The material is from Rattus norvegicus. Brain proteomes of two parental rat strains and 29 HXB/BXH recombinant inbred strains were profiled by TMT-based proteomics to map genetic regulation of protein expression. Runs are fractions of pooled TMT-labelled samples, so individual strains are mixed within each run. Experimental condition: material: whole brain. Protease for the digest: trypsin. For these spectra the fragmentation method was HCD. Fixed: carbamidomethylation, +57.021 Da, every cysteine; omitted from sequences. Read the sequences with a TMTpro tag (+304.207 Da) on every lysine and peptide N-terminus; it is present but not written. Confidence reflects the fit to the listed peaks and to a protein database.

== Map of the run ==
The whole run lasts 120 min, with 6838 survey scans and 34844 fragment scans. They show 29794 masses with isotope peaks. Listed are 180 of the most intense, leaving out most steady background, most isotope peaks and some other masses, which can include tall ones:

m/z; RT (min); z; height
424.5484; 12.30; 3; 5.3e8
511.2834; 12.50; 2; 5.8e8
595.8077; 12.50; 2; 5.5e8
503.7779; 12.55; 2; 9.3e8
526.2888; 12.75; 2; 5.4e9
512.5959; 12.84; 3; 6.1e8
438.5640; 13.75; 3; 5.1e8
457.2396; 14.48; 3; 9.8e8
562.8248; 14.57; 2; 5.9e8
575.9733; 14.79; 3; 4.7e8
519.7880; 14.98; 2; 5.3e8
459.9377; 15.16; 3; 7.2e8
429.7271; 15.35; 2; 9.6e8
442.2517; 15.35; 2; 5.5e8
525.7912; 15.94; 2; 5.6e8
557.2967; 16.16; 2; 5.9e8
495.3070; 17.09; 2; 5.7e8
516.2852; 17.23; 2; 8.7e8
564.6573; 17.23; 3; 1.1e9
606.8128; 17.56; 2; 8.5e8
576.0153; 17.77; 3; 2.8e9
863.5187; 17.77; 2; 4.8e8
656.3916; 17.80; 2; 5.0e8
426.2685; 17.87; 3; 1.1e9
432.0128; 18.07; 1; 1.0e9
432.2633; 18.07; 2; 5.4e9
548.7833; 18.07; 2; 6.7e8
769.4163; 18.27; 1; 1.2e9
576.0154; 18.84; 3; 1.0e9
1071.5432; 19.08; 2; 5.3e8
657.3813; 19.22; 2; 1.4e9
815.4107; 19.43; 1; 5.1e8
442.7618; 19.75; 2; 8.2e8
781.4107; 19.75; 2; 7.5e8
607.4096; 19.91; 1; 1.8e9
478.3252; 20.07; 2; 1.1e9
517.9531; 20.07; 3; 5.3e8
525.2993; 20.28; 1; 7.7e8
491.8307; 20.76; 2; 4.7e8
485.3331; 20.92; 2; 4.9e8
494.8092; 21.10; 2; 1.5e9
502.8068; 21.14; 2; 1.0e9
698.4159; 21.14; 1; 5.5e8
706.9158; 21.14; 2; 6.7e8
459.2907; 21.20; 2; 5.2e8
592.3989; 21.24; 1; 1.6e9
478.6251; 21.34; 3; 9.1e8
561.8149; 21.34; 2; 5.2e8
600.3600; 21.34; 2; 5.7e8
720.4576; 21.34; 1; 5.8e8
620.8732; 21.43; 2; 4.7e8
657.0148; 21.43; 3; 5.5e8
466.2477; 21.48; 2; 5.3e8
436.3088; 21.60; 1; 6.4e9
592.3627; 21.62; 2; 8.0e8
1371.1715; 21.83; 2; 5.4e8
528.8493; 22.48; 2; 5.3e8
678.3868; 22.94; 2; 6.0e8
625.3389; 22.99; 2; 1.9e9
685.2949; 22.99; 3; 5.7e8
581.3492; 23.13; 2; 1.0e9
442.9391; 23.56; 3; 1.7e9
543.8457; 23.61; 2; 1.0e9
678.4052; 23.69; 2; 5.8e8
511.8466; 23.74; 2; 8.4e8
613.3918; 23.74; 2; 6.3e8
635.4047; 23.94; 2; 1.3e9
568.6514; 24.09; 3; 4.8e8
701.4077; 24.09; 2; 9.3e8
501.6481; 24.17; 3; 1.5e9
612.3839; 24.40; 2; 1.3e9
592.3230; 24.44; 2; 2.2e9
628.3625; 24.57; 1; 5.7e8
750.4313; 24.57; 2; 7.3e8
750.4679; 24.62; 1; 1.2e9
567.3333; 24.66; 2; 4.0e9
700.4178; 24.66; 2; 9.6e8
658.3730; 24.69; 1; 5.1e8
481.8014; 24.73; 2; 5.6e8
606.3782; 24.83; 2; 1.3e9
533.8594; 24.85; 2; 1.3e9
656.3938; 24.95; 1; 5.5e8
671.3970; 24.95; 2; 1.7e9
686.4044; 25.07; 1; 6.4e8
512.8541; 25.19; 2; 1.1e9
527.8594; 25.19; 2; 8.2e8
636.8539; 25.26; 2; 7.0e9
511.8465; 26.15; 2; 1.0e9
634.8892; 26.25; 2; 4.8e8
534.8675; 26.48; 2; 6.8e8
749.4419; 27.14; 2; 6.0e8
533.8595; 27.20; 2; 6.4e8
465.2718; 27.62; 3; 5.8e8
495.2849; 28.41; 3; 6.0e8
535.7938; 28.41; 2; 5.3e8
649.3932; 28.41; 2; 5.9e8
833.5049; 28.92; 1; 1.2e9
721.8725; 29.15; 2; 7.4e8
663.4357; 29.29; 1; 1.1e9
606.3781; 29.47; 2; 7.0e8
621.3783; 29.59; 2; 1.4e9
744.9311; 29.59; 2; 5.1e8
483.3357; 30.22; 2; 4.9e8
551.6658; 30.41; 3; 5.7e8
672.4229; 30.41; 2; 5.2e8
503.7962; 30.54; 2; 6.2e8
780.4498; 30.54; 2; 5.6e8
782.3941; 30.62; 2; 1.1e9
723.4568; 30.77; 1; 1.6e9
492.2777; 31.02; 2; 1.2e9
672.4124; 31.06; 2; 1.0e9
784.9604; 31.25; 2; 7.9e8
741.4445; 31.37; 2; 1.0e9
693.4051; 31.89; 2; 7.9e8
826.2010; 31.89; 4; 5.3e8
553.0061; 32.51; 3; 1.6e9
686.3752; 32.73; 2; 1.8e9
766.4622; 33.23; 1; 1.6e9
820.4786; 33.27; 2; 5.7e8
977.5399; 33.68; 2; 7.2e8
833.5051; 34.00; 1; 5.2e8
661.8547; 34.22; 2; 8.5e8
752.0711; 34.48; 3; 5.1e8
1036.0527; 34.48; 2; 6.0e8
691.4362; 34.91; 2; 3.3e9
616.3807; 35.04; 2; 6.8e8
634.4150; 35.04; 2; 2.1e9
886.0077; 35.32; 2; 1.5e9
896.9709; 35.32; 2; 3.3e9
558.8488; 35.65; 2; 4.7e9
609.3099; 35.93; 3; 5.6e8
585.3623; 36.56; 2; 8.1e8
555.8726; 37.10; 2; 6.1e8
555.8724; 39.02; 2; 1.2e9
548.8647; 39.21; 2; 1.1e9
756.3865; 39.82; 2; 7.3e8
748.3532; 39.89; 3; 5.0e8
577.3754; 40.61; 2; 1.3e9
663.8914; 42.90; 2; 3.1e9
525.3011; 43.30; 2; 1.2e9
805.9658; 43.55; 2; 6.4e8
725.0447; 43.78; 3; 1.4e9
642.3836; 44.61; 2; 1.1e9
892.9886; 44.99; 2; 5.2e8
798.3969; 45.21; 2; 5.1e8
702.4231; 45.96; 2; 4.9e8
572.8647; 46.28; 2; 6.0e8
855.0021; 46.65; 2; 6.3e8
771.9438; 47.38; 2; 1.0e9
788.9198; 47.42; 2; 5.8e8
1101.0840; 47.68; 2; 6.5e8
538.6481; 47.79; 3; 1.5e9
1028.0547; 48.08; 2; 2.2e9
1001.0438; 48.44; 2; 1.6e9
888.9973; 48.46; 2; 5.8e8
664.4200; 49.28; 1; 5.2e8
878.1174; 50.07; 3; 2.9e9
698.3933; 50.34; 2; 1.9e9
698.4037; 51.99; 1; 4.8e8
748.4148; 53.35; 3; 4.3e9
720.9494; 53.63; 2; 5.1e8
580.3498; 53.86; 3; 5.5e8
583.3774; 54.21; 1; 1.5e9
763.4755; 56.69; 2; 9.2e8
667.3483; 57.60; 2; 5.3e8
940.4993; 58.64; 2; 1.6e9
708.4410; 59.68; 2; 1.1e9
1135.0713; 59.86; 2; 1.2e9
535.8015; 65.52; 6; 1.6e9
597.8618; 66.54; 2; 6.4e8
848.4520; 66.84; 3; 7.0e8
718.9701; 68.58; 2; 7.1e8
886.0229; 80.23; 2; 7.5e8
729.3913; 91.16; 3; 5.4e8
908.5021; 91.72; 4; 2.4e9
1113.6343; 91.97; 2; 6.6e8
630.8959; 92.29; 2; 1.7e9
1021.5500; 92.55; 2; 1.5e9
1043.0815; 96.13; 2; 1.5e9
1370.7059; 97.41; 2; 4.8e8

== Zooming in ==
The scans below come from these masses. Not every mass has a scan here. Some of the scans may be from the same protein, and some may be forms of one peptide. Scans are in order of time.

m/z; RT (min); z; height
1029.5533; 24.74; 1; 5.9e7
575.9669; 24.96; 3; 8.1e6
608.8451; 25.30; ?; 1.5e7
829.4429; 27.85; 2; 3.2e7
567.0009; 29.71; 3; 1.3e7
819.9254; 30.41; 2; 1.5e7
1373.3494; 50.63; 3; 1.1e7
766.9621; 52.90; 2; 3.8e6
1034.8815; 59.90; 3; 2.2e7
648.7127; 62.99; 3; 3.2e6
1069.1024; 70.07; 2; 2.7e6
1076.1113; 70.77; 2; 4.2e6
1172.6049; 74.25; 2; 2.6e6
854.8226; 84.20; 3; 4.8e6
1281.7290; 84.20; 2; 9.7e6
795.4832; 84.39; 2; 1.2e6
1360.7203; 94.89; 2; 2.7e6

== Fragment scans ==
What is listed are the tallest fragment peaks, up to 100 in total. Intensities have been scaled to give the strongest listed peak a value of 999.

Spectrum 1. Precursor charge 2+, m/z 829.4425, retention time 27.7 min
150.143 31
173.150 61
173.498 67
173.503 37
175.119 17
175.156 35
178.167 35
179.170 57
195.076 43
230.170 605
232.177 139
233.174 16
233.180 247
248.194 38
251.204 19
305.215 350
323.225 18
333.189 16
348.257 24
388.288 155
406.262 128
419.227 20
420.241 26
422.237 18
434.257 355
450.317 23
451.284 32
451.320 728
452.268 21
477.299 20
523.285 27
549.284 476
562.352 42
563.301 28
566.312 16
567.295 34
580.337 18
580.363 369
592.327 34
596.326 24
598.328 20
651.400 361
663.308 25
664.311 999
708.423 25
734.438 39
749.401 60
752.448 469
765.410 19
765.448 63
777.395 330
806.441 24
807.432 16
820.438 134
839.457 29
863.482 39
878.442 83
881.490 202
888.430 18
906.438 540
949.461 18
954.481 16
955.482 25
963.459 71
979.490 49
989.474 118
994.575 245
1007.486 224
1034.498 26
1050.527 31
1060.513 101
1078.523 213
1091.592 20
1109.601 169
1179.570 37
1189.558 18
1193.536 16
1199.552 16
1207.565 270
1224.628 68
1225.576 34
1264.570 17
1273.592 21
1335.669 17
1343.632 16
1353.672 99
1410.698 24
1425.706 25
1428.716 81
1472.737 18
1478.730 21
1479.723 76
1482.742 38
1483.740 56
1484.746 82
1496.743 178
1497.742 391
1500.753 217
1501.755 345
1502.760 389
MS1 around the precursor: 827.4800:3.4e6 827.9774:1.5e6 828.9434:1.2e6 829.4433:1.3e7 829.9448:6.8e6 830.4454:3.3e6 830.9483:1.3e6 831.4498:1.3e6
Putative peptide: EDDLETAEK
Estimated probability: 99%
Alternatives: none
Interpreted peaks: {"664.31": "b3", "451.32": "y1", "906.44": "b5", "549.28": "b2", "752.45": "y4", "580.36": "y2", "651.40": "y3", "434.26": "b1", "305.22": "whole tag", "777.40": "b4", "1207.57": "b8", "994.58": "y6", "1007.49": "b6", "1078.52": "b7", "881.49": "y5", "1109.60": "y7", "820.44": "precursor-H2O²⁺", "406.26": "a1", "989.47": "b6-H2O", "1060.51": "b7-H2O", "878.44": "a5", "1224.63": "y8", "749.40": "a4", "979.49": "a6", "562.35": "y2-H2O", "863.48": "y5-H2O", "734.44": "y4-H2O", "1179.57": "a8", "1050.53": "a7", "1091.59": "y7-H2O", "888.43": "b5-H2O", "1189.56": "b8-H2O"}

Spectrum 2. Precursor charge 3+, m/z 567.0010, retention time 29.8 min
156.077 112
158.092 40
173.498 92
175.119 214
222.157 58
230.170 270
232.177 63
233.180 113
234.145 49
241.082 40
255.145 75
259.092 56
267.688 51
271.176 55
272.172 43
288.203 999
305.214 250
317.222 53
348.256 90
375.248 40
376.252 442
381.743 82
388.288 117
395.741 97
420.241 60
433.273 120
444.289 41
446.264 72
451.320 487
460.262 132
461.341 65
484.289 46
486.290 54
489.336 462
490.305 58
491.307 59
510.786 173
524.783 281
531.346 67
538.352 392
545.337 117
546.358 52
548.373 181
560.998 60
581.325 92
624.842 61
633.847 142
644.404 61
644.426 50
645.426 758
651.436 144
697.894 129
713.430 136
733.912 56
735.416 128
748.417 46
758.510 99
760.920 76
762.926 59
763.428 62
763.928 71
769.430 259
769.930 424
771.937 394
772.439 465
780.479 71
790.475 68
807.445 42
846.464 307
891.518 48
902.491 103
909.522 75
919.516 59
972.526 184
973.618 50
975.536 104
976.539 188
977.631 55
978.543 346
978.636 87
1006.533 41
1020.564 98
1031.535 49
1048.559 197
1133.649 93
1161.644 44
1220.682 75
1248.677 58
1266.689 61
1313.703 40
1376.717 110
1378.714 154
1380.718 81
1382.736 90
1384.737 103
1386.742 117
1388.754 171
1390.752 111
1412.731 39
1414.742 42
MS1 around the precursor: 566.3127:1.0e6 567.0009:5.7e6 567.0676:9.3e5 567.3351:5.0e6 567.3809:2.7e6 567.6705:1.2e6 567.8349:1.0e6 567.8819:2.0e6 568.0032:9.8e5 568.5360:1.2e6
Putative peptide: RTVEEELSK
Estimated probability: 99%
Alternatives: none
Interpreted peaks: {"451.32": "y1", "538.35": "y2", "524.78": "b6²⁺", "305.21": "whole tag", "1048.56": "b6", "510.79": "y6-H2O²⁺", "651.44": "y3", "460.26": "b5²⁺", "545.34": "b2-NH3", "902.49": "b5-NH3", "1020.56": "a6", "395.74": "b4²⁺", "1133.65": "a7", "581.33": "b7²⁺", "909.52": "y5", "1220.68": "a8", "780.48": "y4", "790.48": "b4", "624.84": "b8²⁺", "644.40": "b3-NH3", "561.00": "precursor-H2O³⁺", "919.52": "b5", "1248.68": "b8", "1031.54": "b6-NH3", "891.52": "y5-H2O", "1161.64": "b7"}

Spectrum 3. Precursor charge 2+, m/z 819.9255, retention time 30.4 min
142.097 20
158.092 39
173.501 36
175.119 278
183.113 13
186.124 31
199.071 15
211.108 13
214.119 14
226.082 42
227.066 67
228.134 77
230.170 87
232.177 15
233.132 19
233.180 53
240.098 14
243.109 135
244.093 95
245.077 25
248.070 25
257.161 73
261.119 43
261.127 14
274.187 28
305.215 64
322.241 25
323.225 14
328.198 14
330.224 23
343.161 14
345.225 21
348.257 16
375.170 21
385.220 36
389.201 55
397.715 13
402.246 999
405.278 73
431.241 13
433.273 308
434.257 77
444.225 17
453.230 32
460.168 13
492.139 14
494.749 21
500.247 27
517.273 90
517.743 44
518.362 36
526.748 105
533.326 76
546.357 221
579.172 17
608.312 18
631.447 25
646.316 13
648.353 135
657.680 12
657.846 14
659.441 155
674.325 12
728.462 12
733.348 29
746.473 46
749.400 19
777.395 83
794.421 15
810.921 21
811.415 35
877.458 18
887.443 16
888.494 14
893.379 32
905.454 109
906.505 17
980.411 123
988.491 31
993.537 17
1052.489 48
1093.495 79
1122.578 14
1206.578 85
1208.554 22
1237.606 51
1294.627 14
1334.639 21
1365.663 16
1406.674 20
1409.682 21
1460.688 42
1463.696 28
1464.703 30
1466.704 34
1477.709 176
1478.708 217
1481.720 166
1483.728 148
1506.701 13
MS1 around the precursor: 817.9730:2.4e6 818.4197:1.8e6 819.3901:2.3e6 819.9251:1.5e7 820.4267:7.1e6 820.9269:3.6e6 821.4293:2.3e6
Putative peptide: QLISCSEDGAVR
Estimated probability: 99%
Alternatives: none
Interpreted peaks: {"402.25": "y4", "433.27": "b1", "175.12": "y1", "546.36": "b2", "659.44": "b3", "980.41": "y9", "244.09": "DGA internal", "517.27": "y5", "1206.58": "y11", "1093.50": "y10", "228.13": "GAV internal", "257.16": "y2-NH3", "405.28": "a1", "227.07": "ED-H2O internal", "305.22": "whole tag", "1237.61": "b8", "746.47": "b4", "158.09": "y1-NH3", "518.36": "a2", "385.22": "y4-NH3", "811.42": "precursor-NH3²⁺", "893.38": "y8", "733.35": "y7", "274.19": "y2", "500.25": "y5-NH3", "631.45": "a3", "245.08": "ED internal", "248.07": "SC internal", "345.23": "y3", "810.92": "precursor-H2O²⁺", "993.54": "b6", "906.51": "b5", "1365.66": "b10", "343.16": "DGAV internal", "888.49": "b5-H2O", "328.20": "y3-NH3", "1294.63": "b9", "1122.58": "b7", "492.14": "CSED internal", "646.32": "y6", "728.46": "b4-H2O"}

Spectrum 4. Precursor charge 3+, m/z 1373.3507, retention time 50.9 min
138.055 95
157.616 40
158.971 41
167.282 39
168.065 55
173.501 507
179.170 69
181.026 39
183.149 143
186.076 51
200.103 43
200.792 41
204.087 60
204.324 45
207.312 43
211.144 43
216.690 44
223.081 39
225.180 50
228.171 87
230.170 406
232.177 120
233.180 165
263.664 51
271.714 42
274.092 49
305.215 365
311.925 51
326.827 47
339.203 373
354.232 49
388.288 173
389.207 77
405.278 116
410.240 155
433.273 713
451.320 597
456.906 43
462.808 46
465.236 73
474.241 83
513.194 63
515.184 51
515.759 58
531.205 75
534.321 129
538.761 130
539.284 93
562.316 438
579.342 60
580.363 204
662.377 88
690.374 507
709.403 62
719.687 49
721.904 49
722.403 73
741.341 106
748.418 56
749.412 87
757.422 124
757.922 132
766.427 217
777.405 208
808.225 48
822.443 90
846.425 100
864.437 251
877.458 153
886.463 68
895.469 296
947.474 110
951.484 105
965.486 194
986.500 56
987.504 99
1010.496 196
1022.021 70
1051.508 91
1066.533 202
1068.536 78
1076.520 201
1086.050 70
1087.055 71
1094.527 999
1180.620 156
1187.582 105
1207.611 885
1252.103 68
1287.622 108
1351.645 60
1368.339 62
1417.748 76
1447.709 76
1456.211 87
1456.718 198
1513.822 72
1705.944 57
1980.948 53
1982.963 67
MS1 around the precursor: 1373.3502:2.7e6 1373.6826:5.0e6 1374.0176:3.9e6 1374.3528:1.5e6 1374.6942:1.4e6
Putative peptide: QEQSSTEIPLQAESDQAAEEEAKDEGEEK
Estimated probability: 99%
Alternatives: none
Interpreted peaks: {"1094.53": "b7", "1207.61": "b8", "433.27": "b1", "451.32": "y1", "690.37": "b3", "562.32": "b2", "339.20": "PLQ internal", "305.22": "whole tag", "895.47": "y5", "864.44": "b5", "766.43": "y4", "777.41": "b4", "580.36": "y2", "1066.53": "a7", "1076.52": "b7-H2O", "1456.72": "y21²⁺ iso1", "1010.50": "y6", "965.49": "b6", "410.24": "PLQA internal", "877.46": "y5-H2O", "183.15": "IP-CO internal", "757.92": "y8²⁺ iso1", "534.32": "a2", "757.42": "y8²⁺", "405.28": "a1", "947.47": "b6-H2O", "846.43": "b5-H2O", "539.28": "PLQAE internal", "662.38": "a3", "1456.21": "y21²⁺", "749.41": "a4", "1417.75": "b10", "1447.71": "y21-NH3²⁺", "722.40": "y7²⁺ iso1", "1513.82": "y8", "1086.05": "y14²⁺", "1022.02": "y13²⁺", "886.46": "y10²⁺", "709.40": "y3", "986.50": "y12²⁺", "748.42": "y4-H2O", "721.90": "y7²⁺", "200.10": "QA internal", "211.14": "IP internal"}

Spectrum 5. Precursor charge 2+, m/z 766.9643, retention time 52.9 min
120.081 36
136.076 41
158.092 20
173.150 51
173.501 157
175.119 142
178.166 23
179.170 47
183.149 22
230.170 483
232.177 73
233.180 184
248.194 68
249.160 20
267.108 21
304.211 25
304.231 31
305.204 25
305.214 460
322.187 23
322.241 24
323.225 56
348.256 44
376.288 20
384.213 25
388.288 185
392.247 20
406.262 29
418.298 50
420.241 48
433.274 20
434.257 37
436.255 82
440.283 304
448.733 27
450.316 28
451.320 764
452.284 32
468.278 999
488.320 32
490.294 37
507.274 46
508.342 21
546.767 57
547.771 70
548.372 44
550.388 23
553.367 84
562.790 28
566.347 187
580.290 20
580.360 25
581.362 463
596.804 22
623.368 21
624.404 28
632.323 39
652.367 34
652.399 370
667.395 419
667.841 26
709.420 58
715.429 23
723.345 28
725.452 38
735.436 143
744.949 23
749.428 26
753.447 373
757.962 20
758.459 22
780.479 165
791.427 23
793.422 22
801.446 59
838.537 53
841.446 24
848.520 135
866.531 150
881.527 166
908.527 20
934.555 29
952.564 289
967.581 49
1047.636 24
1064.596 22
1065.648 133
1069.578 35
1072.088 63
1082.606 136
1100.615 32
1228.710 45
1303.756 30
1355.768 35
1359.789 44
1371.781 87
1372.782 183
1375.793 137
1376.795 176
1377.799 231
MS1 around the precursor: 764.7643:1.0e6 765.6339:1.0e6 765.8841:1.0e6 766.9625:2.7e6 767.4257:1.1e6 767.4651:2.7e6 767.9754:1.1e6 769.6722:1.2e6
Putative peptide: YIATITDK
Estimated probability: 99%
Alternatives: none
Interpreted peaks: {"468.28": "b1", "451.32": "y1", "581.36": "b2", "305.21": "whole tag", "667.40": "y3", "753.45": "b4", "652.40": "b3", "440.28": "a1", "952.56": "y6", "566.35": "y2", "881.53": "y5", "780.48": "y4", "866.53": "b5", "735.44": "b4-H2O", "1082.61": "b7", "848.52": "b5-H2O", "1065.65": "y7", "553.37": "a2", "838.54": "a5", "967.58": "b6", "136.08": "imm Y", "725.45": "a4", "934.56": "y6-H2O", "624.40": "a3", "1047.64": "y7-H2O", "758.46": "precursor-H2O²⁺ iso1", "1064.60": "b7-H2O", "757.96": "precursor-H2O²⁺"}

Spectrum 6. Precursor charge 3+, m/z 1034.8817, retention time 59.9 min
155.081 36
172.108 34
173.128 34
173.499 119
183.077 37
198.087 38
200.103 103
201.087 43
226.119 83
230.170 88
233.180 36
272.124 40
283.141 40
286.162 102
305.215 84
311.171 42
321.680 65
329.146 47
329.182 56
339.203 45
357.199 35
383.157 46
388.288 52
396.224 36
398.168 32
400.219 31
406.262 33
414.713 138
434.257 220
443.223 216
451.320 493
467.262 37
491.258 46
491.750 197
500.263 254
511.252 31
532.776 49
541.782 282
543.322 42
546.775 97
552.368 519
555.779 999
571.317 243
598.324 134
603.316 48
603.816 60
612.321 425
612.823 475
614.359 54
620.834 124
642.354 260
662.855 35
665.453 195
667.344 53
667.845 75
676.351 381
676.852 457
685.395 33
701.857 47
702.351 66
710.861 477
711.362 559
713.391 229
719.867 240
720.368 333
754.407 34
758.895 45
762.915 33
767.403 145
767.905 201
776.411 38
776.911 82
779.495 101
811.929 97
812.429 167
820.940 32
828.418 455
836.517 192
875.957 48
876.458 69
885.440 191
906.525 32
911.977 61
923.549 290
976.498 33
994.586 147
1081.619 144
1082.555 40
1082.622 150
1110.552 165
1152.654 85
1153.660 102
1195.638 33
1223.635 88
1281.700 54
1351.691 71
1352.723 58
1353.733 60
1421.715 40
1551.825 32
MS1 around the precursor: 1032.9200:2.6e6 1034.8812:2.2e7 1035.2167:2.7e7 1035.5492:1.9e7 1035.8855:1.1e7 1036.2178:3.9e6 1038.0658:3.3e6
Putative peptide: EHAADGPQLQSLAQAEASASGNLTK
Estimated probability: 99%
Alternatives: none
Interpreted peaks: {"555.78": "b8²⁺", "711.36": "b11-H2O²⁺ iso1", "552.37": "y2", "451.32": "y1", "710.86": "b11-H2O²⁺", "612.82": "b9²⁺ iso1", "676.85": "b10²⁺ iso1", "828.42": "b5", "612.32": "b9²⁺", "676.35": "b10²⁺", "720.37": "b11²⁺ iso1", "923.55": "y6", "642.35": "b3", "571.32": "b2", "719.87": "b11²⁺", "713.39": "b4", "434.26": "b1", "443.22": "b6²⁺", "767.91": "b12-H2O²⁺ iso1", "491.75": "b7²⁺", "665.45": "y3", "836.52": "y5", "885.44": "b6", "812.43": "b13²⁺ iso1", "1110.55": "b8", "1082.62": "y8 iso1", "994.59": "y7", "767.40": "b12-H2O²⁺", "1081.62": "y8", "414.71": "b5²⁺", "200.10": "AQ internal", "1153.66": "y9 iso1", "286.16": "b2²⁺", "779.50": "y4", "811.93": "b13²⁺", "546.78": "b8-H2O²⁺", "1223.64": "b9", "1152.65": "y9", "305.22": "whole tag", "226.12": "PQ internal", "667.85": "b10-H2O²⁺ iso1", "1351.69": "b10", "876.46": "b14²⁺ iso1", "321.68": "b3²⁺", "603.82": "b9-H2O²⁺ iso1", "1353.73": "y11 iso1", "1352.72": "y11", "329.18": "LQS internal", "1281.70": "y10", "614.36": "a3", "667.34": "b10-H2O²⁺", "875.96": "b14²⁺", "603.32": "b9-H2O²⁺", "329.15": "QAE internal", "339.20": "PQL internal", "201.09": "AE internal", "311.17": "LQS-H2O internal", "543.32": "a2", "272.12": "AEA internal", "1082.56": "a8", "283.14": "GPQ internal", "776.41": "b12²⁺", "467.26": "PQLQ internal", "183.08": "AE-H2O internal", "396.22": "GPQL internal", "155.08": "GP internal", "357.20": "b4²⁺", "172.11": "AQ-CO internal", "685.40": "a4", "406.26": "a1", "1195.64": "y21²⁺", "398.17": "DGPQ internal", "1551.83": "precursor²⁺", "906.53": "y6-NH3", "400.22": "QSLA internal"}

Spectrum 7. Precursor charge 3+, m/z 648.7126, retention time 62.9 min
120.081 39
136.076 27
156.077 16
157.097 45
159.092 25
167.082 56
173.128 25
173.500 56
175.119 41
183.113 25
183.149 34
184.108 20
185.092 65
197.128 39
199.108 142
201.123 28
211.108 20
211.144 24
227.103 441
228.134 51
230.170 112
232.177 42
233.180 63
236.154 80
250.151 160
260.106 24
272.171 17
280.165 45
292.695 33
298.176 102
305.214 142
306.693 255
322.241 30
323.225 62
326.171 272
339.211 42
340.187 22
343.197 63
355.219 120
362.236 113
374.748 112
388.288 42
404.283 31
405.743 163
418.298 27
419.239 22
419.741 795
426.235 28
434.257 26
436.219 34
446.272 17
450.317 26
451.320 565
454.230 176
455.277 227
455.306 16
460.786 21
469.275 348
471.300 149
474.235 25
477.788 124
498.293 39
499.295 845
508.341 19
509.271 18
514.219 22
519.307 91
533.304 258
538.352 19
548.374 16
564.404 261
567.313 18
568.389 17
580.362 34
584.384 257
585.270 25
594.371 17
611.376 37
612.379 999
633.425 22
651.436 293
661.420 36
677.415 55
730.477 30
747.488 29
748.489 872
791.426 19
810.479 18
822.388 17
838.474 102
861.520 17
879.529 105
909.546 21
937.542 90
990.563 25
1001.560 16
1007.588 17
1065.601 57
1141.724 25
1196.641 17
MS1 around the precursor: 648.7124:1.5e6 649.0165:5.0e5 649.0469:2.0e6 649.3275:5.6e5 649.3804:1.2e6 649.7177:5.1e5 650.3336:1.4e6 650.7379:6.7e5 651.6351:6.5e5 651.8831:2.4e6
Putative peptide: GHLPEVQMPSLK
Estimated probability: 99%
Alternatives: none
Interpreted peaks: {"612.38": "b3", "748.49": "y4", "499.30": "b2", "419.74": "b5²⁺", "451.32": "y1", "227.10": "PE internal", "469.28": "b6²⁺", "651.44": "y3", "326.17": "PEV internal", "564.40": "y2", "533.30": "b7²⁺", "584.38": "a3", "306.69": "b3²⁺", "454.23": "PEVQ internal", "250.15": "b2²⁺", "471.30": "a2", "305.21": "whole tag", "199.11": "PE-CO internal", "355.22": "b4²⁺", "362.24": "b1", "374.75": "y4²⁺", "879.53": "y5", "838.47": "b5", "298.18": "PSL internal", "937.54": "b6", "185.09": "PS internal", "1065.60": "b7", "167.08": "PS-H2O internal", "228.13": "VQ internal", "280.17": "PSL-H2O internal", "157.10": "PS-CO internal", "183.15": "LP-CO internal", "730.48": "y4-H2O", "201.12": "SL internal", "173.13": "SL-CO internal", "990.56": "y6-NH3", "585.27": "PEVQM internal", "183.11": "SL-H2O internal", "260.11": "QM internal", "211.14": "LP internal", "340.19": "LPE internal", "633.43": "y3-H2O", "909.55": "a6", "810.48": "a5", "594.37": "b3-H2O", "861.52": "y5-H2O", "1007.59": "y6", "1196.64": "b8"}

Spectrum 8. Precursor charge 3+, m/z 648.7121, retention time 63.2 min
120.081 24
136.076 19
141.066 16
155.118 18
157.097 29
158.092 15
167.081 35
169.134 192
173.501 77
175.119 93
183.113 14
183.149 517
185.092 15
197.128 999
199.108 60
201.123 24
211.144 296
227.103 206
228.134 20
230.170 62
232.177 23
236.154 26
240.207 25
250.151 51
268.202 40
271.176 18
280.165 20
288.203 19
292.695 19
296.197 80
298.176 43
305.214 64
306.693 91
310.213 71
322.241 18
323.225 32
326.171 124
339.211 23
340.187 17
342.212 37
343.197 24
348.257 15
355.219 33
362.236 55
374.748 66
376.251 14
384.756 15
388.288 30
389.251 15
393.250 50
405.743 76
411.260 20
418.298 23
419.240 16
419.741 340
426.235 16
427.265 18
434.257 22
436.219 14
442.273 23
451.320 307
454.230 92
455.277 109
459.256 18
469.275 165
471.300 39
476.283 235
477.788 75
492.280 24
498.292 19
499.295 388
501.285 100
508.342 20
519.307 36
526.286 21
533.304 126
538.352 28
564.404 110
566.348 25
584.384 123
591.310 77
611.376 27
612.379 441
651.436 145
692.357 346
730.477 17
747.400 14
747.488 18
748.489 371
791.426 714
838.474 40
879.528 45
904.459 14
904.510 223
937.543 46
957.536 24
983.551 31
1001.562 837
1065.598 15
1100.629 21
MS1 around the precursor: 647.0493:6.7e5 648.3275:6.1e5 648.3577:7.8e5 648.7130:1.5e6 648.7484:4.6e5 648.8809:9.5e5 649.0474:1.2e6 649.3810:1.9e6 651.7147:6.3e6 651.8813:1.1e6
The same precursor as scan 7 and at about the same time. Shared peaks include scan 7's b7, b7²⁺, y1, y2, y3, y4, y4²⁺ and y5.
Putative peptide: GHLPEVQMPSLK
Estimated probability: 99%
Alternatives: none
Interpreted peaks: {"612.38": "b3", "499.30": "b2", "748.49": "y4", "419.74": "b5²⁺", "451.32": "y1", "469.28": "b6²⁺", "651.44": "y3", "533.30": "b7²⁺", "326.17": "PEV internal", "584.38": "a3", "564.40": "y2", "454.23": "PEVQ internal", "306.69": "b3²⁺", "374.75": "y4²⁺", "305.21": "whole tag", "362.24": "b1", "250.15": "b2²⁺", "937.54": "b6", "879.53": "y5", "298.18": "PSL internal", "838.47": "b5", "471.30": "a2", "355.22": "b4²⁺", "280.17": "PSL-H2O internal", "730.48": "y4-H2O", "340.19": "LPE internal", "1065.60": "b7"}

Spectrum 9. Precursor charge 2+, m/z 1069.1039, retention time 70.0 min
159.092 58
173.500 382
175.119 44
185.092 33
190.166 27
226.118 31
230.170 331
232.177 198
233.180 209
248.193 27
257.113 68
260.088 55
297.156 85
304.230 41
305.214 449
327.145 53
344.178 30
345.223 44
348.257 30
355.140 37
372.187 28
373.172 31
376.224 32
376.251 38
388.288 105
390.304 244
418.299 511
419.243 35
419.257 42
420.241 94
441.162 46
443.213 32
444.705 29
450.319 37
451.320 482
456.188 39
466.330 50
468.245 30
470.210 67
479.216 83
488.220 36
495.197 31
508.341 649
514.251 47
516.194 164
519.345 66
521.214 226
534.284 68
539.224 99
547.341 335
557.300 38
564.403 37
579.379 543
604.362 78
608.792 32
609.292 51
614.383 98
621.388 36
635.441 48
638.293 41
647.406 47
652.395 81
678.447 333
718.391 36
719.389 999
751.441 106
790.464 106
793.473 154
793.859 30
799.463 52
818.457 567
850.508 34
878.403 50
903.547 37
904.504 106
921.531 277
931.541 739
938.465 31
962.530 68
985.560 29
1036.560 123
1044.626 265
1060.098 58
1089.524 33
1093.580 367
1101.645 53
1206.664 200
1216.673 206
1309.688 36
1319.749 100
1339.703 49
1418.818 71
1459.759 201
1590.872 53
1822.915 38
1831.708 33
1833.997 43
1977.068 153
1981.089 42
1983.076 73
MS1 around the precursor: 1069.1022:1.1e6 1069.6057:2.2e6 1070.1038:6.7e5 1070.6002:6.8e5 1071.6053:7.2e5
Putative peptide: LEGDVLLGDQDVAGK
Estimated probability: 99%
Alternatives: none
Interpreted peaks: {"719.39": "b4", "931.54": "b6", "508.34": "y2", "818.46": "b5", "579.38": "y3", "418.30": "b1", "451.32": "y1", "305.21": "whole tag", "1093.58": "y8", "547.34": "b2", "678.45": "y4", "921.53": "y6", "1044.63": "b7", "390.30": "a1", "1216.67": "b9", "1459.76": "b11", "1206.66": "y9", "793.47": "y5", "1036.56": "y7", "790.46": "a5", "904.50": "y6-NH3", "1319.75": "y10", "604.36": "b3", "1418.82": "y11", "519.35": "a2", "1060.10": "precursor-H2O²⁺", "1101.65": "b8", "1590.87": "y13", "903.55": "a6"}

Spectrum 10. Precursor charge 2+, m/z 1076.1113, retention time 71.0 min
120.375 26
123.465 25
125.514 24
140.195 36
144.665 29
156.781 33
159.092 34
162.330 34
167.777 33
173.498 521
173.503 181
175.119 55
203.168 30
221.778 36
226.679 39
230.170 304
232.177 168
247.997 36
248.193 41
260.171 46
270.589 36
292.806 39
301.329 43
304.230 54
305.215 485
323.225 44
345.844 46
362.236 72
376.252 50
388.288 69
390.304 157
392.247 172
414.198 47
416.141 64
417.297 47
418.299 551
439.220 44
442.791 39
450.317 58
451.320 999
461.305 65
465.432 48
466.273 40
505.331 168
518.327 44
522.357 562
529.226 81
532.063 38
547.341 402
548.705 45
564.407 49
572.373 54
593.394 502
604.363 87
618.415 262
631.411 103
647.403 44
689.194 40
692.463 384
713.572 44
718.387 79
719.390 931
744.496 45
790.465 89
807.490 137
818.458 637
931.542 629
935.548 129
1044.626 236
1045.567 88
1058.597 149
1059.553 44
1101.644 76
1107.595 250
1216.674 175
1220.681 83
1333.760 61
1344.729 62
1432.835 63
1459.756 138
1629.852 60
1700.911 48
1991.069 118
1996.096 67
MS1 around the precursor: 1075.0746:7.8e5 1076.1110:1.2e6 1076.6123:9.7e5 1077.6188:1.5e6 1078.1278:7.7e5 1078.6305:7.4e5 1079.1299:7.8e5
Putative peptide: LEGDVLLGDQDVAAK
Estimated probability: 99%
Alternatives: none
Interpreted peaks: {"451.32": "y1", "719.39": "b4", "818.46": "b5", "931.54": "b6", "522.36": "y2", "418.30": "b1", "593.39": "y3", "305.22": "whole tag", "547.34": "b2", "692.46": "y4", "1107.60": "y8", "1044.63": "b7", "1216.67": "b9", "505.33": "y2-NH3", "390.30": "a1", "1459.76": "b11", "807.49": "y5", "935.55": "y6", "790.47": "y5-NH3", "604.36": "b3", "1220.68": "y9", "1101.64": "b8", "416.14": "GDQD internal", "1432.84": "y11", "1344.73": "b10", "1333.76": "y10", "1629.85": "b13", "1700.91": "b14", "414.20": "LGDQ internal"}

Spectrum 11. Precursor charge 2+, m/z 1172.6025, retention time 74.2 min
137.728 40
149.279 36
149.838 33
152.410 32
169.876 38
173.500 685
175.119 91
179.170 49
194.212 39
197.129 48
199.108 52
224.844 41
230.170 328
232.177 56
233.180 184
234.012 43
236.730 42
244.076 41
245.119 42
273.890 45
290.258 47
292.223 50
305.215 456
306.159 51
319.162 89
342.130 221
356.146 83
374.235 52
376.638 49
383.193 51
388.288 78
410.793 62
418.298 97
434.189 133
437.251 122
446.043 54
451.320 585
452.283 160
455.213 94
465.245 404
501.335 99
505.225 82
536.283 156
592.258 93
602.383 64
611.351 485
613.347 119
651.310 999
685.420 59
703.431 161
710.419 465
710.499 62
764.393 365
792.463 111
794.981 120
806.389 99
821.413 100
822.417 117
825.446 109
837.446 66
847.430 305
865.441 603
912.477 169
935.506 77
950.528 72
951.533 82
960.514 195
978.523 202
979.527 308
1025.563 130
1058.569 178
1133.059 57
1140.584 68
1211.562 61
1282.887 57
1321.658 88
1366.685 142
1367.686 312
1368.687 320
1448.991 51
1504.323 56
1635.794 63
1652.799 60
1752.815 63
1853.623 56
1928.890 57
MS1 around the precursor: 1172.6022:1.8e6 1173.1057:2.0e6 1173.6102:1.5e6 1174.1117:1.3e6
Putative peptide: CADLTLPEDISDVCK
Estimated probability: 99%
Alternatives: none
Interpreted peaks: {"651.31": "b3", "865.44": "b5", "451.32": "y1", "611.35": "y2", "710.42": "y3", "305.22": "whole tag", "465.25": "b1", "764.39": "b4", "847.43": "b5-H2O", "342.13": "PED internal", "978.52": "b6", "960.51": "b6-H2O", "912.48": "y5", "536.28": "b2", "1366.69": "y9", "1025.56": "y6", "437.25": "a1", "825.45": "y4", "455.21": "LPED internal", "951.53": "a6 iso1", "950.53": "a6", "1140.58": "y7", "837.45": "a5"}

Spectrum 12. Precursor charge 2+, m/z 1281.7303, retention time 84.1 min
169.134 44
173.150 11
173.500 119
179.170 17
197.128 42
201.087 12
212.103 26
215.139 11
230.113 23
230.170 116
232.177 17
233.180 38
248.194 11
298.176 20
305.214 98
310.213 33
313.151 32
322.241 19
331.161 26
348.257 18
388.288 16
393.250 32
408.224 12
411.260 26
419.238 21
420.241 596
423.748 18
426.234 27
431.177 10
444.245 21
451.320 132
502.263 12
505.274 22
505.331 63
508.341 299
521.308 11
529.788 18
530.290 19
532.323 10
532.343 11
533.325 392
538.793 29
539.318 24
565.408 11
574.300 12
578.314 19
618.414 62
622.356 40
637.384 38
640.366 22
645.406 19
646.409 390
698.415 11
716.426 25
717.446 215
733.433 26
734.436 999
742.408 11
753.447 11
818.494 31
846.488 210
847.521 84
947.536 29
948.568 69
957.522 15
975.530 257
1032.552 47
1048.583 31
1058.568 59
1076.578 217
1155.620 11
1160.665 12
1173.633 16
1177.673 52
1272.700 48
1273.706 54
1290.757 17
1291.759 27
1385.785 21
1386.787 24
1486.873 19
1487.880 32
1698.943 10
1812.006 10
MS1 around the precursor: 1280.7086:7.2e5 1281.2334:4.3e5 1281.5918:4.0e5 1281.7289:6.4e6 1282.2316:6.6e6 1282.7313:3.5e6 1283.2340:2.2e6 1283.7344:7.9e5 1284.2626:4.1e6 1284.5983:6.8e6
Putative peptide: DIIAEETPVLTQTLPEGK
Estimated probability: 99%
Alternatives: none
Interpreted peaks: {"734.44": "y4", "420.24": "b1", "533.33": "b2", "646.41": "b3", "508.34": "y2", "975.53": "b6", "1076.58": "b7", "717.45": "b4", "846.49": "b5", "451.32": "y1", "305.21": "whole tag", "847.52": "y5", "948.57": "y6", "505.33": "a2", "618.41": "a3", "1058.57": "b7-H2O", "1273.71": "b9 iso1", "1177.67": "y8", "1272.70": "b9", "169.13": "PV-CO internal", "197.13": "PV internal", "637.38": "y3", "310.21": "PVL internal", "313.15": "TQT-H2O internal", "1487.88": "y11 iso1", "818.49": "a5", "1048.58": "a7", "947.54": "a6", "212.10": "TQ-H2O internal", "411.26": "TPVL internal", "331.16": "TQT internal", "716.43": "y4-H2O", "539.32": "PVLTQ internal", "1386.79": "b10 iso1", "230.11": "TQ internal", "640.37": "PVLTQT internal", "1385.79": "b10", "444.25": "LTQT internal", "298.18": "TPV internal", "1486.87": "y11", "1290.76": "y9", "1173.63": "b8", "957.52": "b6-H2O", "201.09": "AE internal", "1155.62": "b8-H2O", "215.14": "LT internal", "1812.01": "b14-NH3", "431.18": "AEET internal"}

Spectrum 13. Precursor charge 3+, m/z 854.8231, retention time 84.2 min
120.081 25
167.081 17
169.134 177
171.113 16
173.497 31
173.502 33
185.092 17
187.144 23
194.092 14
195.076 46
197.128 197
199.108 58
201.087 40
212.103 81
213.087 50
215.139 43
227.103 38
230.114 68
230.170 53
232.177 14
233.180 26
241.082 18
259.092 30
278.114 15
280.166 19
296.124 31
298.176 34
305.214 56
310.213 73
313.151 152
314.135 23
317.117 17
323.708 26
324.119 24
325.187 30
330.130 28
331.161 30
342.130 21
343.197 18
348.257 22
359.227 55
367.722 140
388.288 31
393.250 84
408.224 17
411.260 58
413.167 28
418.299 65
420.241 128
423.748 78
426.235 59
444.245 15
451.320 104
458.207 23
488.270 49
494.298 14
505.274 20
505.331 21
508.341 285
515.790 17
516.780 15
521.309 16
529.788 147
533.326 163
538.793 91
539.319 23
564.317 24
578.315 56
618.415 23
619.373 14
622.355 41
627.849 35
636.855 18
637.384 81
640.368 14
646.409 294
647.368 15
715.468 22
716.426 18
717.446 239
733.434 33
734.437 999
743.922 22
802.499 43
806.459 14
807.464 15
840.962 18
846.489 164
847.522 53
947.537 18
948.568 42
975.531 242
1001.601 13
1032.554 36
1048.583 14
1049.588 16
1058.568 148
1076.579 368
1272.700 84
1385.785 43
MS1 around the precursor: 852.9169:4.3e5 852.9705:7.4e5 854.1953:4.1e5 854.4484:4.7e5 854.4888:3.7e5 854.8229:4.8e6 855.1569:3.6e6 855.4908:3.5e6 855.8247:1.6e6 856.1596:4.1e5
The same neutral mass as scan 12, at another charge and at about the same time. The peaks in common include that scan's b9, b10, y1, y2, y3, y4, y5 and y6.
Putative peptide: DIIAEETPVLTQTLPEGK
Estimated probability: 99%
Alternatives: none
Interpreted peaks: {"734.44": "y4", "1076.58": "b7", "646.41": "b3", "508.34": "y2", "975.53": "b6", "717.45": "b4", "197.13": "PV internal", "169.13": "PV-CO internal", "846.49": "b5", "533.33": "b2", "313.15": "TQT-H2O internal", "1058.57": "b7-H2O", "367.72": "y4²⁺", "420.24": "b1", "451.32": "y1", "1272.70": "b9", "637.38": "y3", "212.10": "TQ-H2O internal", "310.21": "PVL internal", "230.11": "TQ internal", "199.11": "TP internal", "411.26": "TPVL internal", "305.21": "whole tag", "847.52": "y5", "1385.79": "b10", "215.14": "LT internal", "948.57": "y6", "201.09": "AE internal", "227.10": "PE internal", "298.18": "TPV internal", "325.19": "LTQ-H2O internal", "331.16": "TQT internal", "259.09": "EE internal", "330.13": "AEE internal", "539.32": "PVLTQ internal", "618.42": "a3", "187.14": "LT-CO internal", "505.33": "a2", "280.17": "TPV-H2O internal", "947.54": "a6", "343.20": "LTQ internal", "716.43": "y4-H2O", "241.08": "EE-H2O internal", "1049.59": "a7 iso1", "171.11": "TP-CO internal", "444.25": "LTQT internal", "1048.58": "a7", "640.37": "PVLTQT internal", "619.37": "y3-H2O"}

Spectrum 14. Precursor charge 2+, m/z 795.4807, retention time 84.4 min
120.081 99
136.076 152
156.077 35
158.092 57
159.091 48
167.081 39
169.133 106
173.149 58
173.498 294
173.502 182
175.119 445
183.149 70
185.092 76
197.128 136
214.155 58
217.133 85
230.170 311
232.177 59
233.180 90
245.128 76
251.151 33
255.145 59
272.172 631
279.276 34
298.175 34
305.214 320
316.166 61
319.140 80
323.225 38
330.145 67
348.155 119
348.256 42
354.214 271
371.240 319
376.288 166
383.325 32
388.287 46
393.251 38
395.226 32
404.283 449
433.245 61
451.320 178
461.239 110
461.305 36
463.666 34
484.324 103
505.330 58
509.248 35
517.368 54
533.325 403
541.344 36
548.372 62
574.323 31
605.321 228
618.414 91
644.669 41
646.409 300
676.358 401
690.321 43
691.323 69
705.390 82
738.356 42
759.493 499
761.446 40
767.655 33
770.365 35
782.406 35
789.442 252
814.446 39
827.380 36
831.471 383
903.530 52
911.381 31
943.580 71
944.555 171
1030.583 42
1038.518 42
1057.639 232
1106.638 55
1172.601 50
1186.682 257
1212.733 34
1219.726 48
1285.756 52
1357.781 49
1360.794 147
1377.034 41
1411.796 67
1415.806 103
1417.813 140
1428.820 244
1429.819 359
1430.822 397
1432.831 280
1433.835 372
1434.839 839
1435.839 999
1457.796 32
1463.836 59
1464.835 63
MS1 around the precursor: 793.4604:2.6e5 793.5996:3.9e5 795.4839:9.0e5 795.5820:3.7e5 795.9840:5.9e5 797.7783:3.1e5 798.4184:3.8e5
Putative peptide: VEILPSYIPVR
Estimated probability: 98%
Alternatives: none
Interpreted peaks: {"759.49": "b4", "404.28": "b1", "175.12": "y1", "533.33": "b2", "831.47": "y7", "305.21": "whole tag", "371.24": "y3", "646.41": "b3", "354.21": "y3-NH3", "1186.68": "y10", "1057.64": "y9", "944.56": "y8", "376.29": "a1", "136.08": "imm Y", "348.16": "PSY internal", "461.24": "LPSY internal", "484.32": "y4", "618.41": "a3", "943.58": "b6", "330.15": "PSY-H2O internal", "505.33": "a2", "158.09": "y1-NH3", "1106.64": "b7", "1219.73": "b8", "814.45": "y7-NH3", "298.18": "LPS internal"}

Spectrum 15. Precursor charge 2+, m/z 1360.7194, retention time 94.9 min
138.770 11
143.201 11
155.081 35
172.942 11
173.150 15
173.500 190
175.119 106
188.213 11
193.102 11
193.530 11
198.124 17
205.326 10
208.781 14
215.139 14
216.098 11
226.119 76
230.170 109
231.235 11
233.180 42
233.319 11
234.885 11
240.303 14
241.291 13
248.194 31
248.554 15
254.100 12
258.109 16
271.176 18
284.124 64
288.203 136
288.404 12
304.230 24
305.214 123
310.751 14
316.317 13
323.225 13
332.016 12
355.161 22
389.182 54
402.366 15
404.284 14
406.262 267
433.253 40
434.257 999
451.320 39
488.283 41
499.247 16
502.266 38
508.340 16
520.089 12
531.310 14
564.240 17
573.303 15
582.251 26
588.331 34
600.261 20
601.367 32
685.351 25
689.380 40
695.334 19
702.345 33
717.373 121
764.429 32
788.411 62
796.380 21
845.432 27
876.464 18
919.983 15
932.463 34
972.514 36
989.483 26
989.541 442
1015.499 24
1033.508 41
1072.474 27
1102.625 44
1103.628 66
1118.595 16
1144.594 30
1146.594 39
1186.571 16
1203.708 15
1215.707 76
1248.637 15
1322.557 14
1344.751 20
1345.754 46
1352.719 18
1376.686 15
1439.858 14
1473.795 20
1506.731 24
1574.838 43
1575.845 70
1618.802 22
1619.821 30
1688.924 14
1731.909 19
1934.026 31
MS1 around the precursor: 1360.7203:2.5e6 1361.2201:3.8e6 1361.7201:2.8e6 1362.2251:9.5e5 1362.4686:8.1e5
Putative peptide: EPGEAGSTITEELIPQYLAELR
Estimated probability: 99%
Alternatives: none
Interpreted peaks: {"434.26": "b1", "989.54": "y8", "406.26": "a1", "288.20": "y2", "305.21": "whole tag", "717.37": "b4", "175.12": "y1", "1215.71": "y10", "226.12": "PQ internal", "1575.85": "y13 iso1", "284.12": "PGE internal", "788.41": "b5", "389.18": "PQY internal", "1102.63": "y9", "1574.84": "y13", "1033.51": "b8", "488.28": "y4", "689.38": "a4", "1146.59": "b9", "502.27": "IPQY internal", "972.51": "y8-NH3", "155.08": "PG internal", "588.33": "b3", "932.46": "b7", "702.35": "PQYLAE internal", "764.43": "y6", "601.37": "y5", "845.43": "b6", "1015.50": "b8-H2O", "355.16": "PGEA internal", "1618.80": "b13", "1344.75": "y11", "1473.80": "y12", "1731.91": "b14", "271.18": "y2-NH3", "198.12": "PQ-CO internal", "258.11": "GEA internal", "1118.60": "a9", "573.30": "PQYLA internal", "1376.69": "b11", "215.14": "TI internal", "531.31": "b2", "216.10": "AGS internal"}

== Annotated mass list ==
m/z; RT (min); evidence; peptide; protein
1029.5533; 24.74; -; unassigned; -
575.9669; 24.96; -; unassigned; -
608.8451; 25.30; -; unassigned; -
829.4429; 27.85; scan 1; EDDLETAEK; Akap12
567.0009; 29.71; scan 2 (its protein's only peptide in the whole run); RTVEEELSK; Ppp1r2 (rests on one peptide)
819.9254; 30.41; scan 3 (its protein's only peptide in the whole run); QLISCSEDGAVR; Wdr41 (rests on one peptide)
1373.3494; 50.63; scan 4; QEQSSTEIPLQAESDQAAEEEAKDEGEEK; Akap12
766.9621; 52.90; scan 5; YIATITDK; Ankrd17
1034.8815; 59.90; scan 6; EHAADGPQLQSLAQAEASASGNLTK; Akap12
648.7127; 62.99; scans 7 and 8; GHLPEVQMPSLK; Ahnak2
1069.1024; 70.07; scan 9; LEGDVLLGDQDVAGK; Ahnak2
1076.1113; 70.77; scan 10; LEGDVLLGDQDVAAK; Ahnak2
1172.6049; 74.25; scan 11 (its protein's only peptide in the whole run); CADLTLPEDISDVCK; Tbck (rests on one peptide)
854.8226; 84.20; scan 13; DIIAEETPVLTQTLPEGK; Akap12
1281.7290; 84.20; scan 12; DIIAEETPVLTQTLPEGK; Akap12
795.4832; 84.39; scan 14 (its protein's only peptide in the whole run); VEILPSYIPVR; Tubgcp4 (rests on one peptide)
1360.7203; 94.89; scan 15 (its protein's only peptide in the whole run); EPGEAGSTITEELIPQYLAELR; Tubulin-specific chaperone D (A6HLP7) (rests on one peptide)

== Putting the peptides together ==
- Scans 1, 4, 6, 12 and 13: 4 peptides of A-kinase anchor protein 12 (Akap12, Q5QD51). These scans cover residues 232-260, 306-314, 920-937 and 1611-1635 of its 1687 residues.
- Scans 7, 8, 9 and 10: 3 peptides of AHNAK nucleoprotein 2 (Ahnak2, A0A8I6AAE1). These scans cover residues 560-574, 3301-3315 and 3405-3416 of its 7434 residues.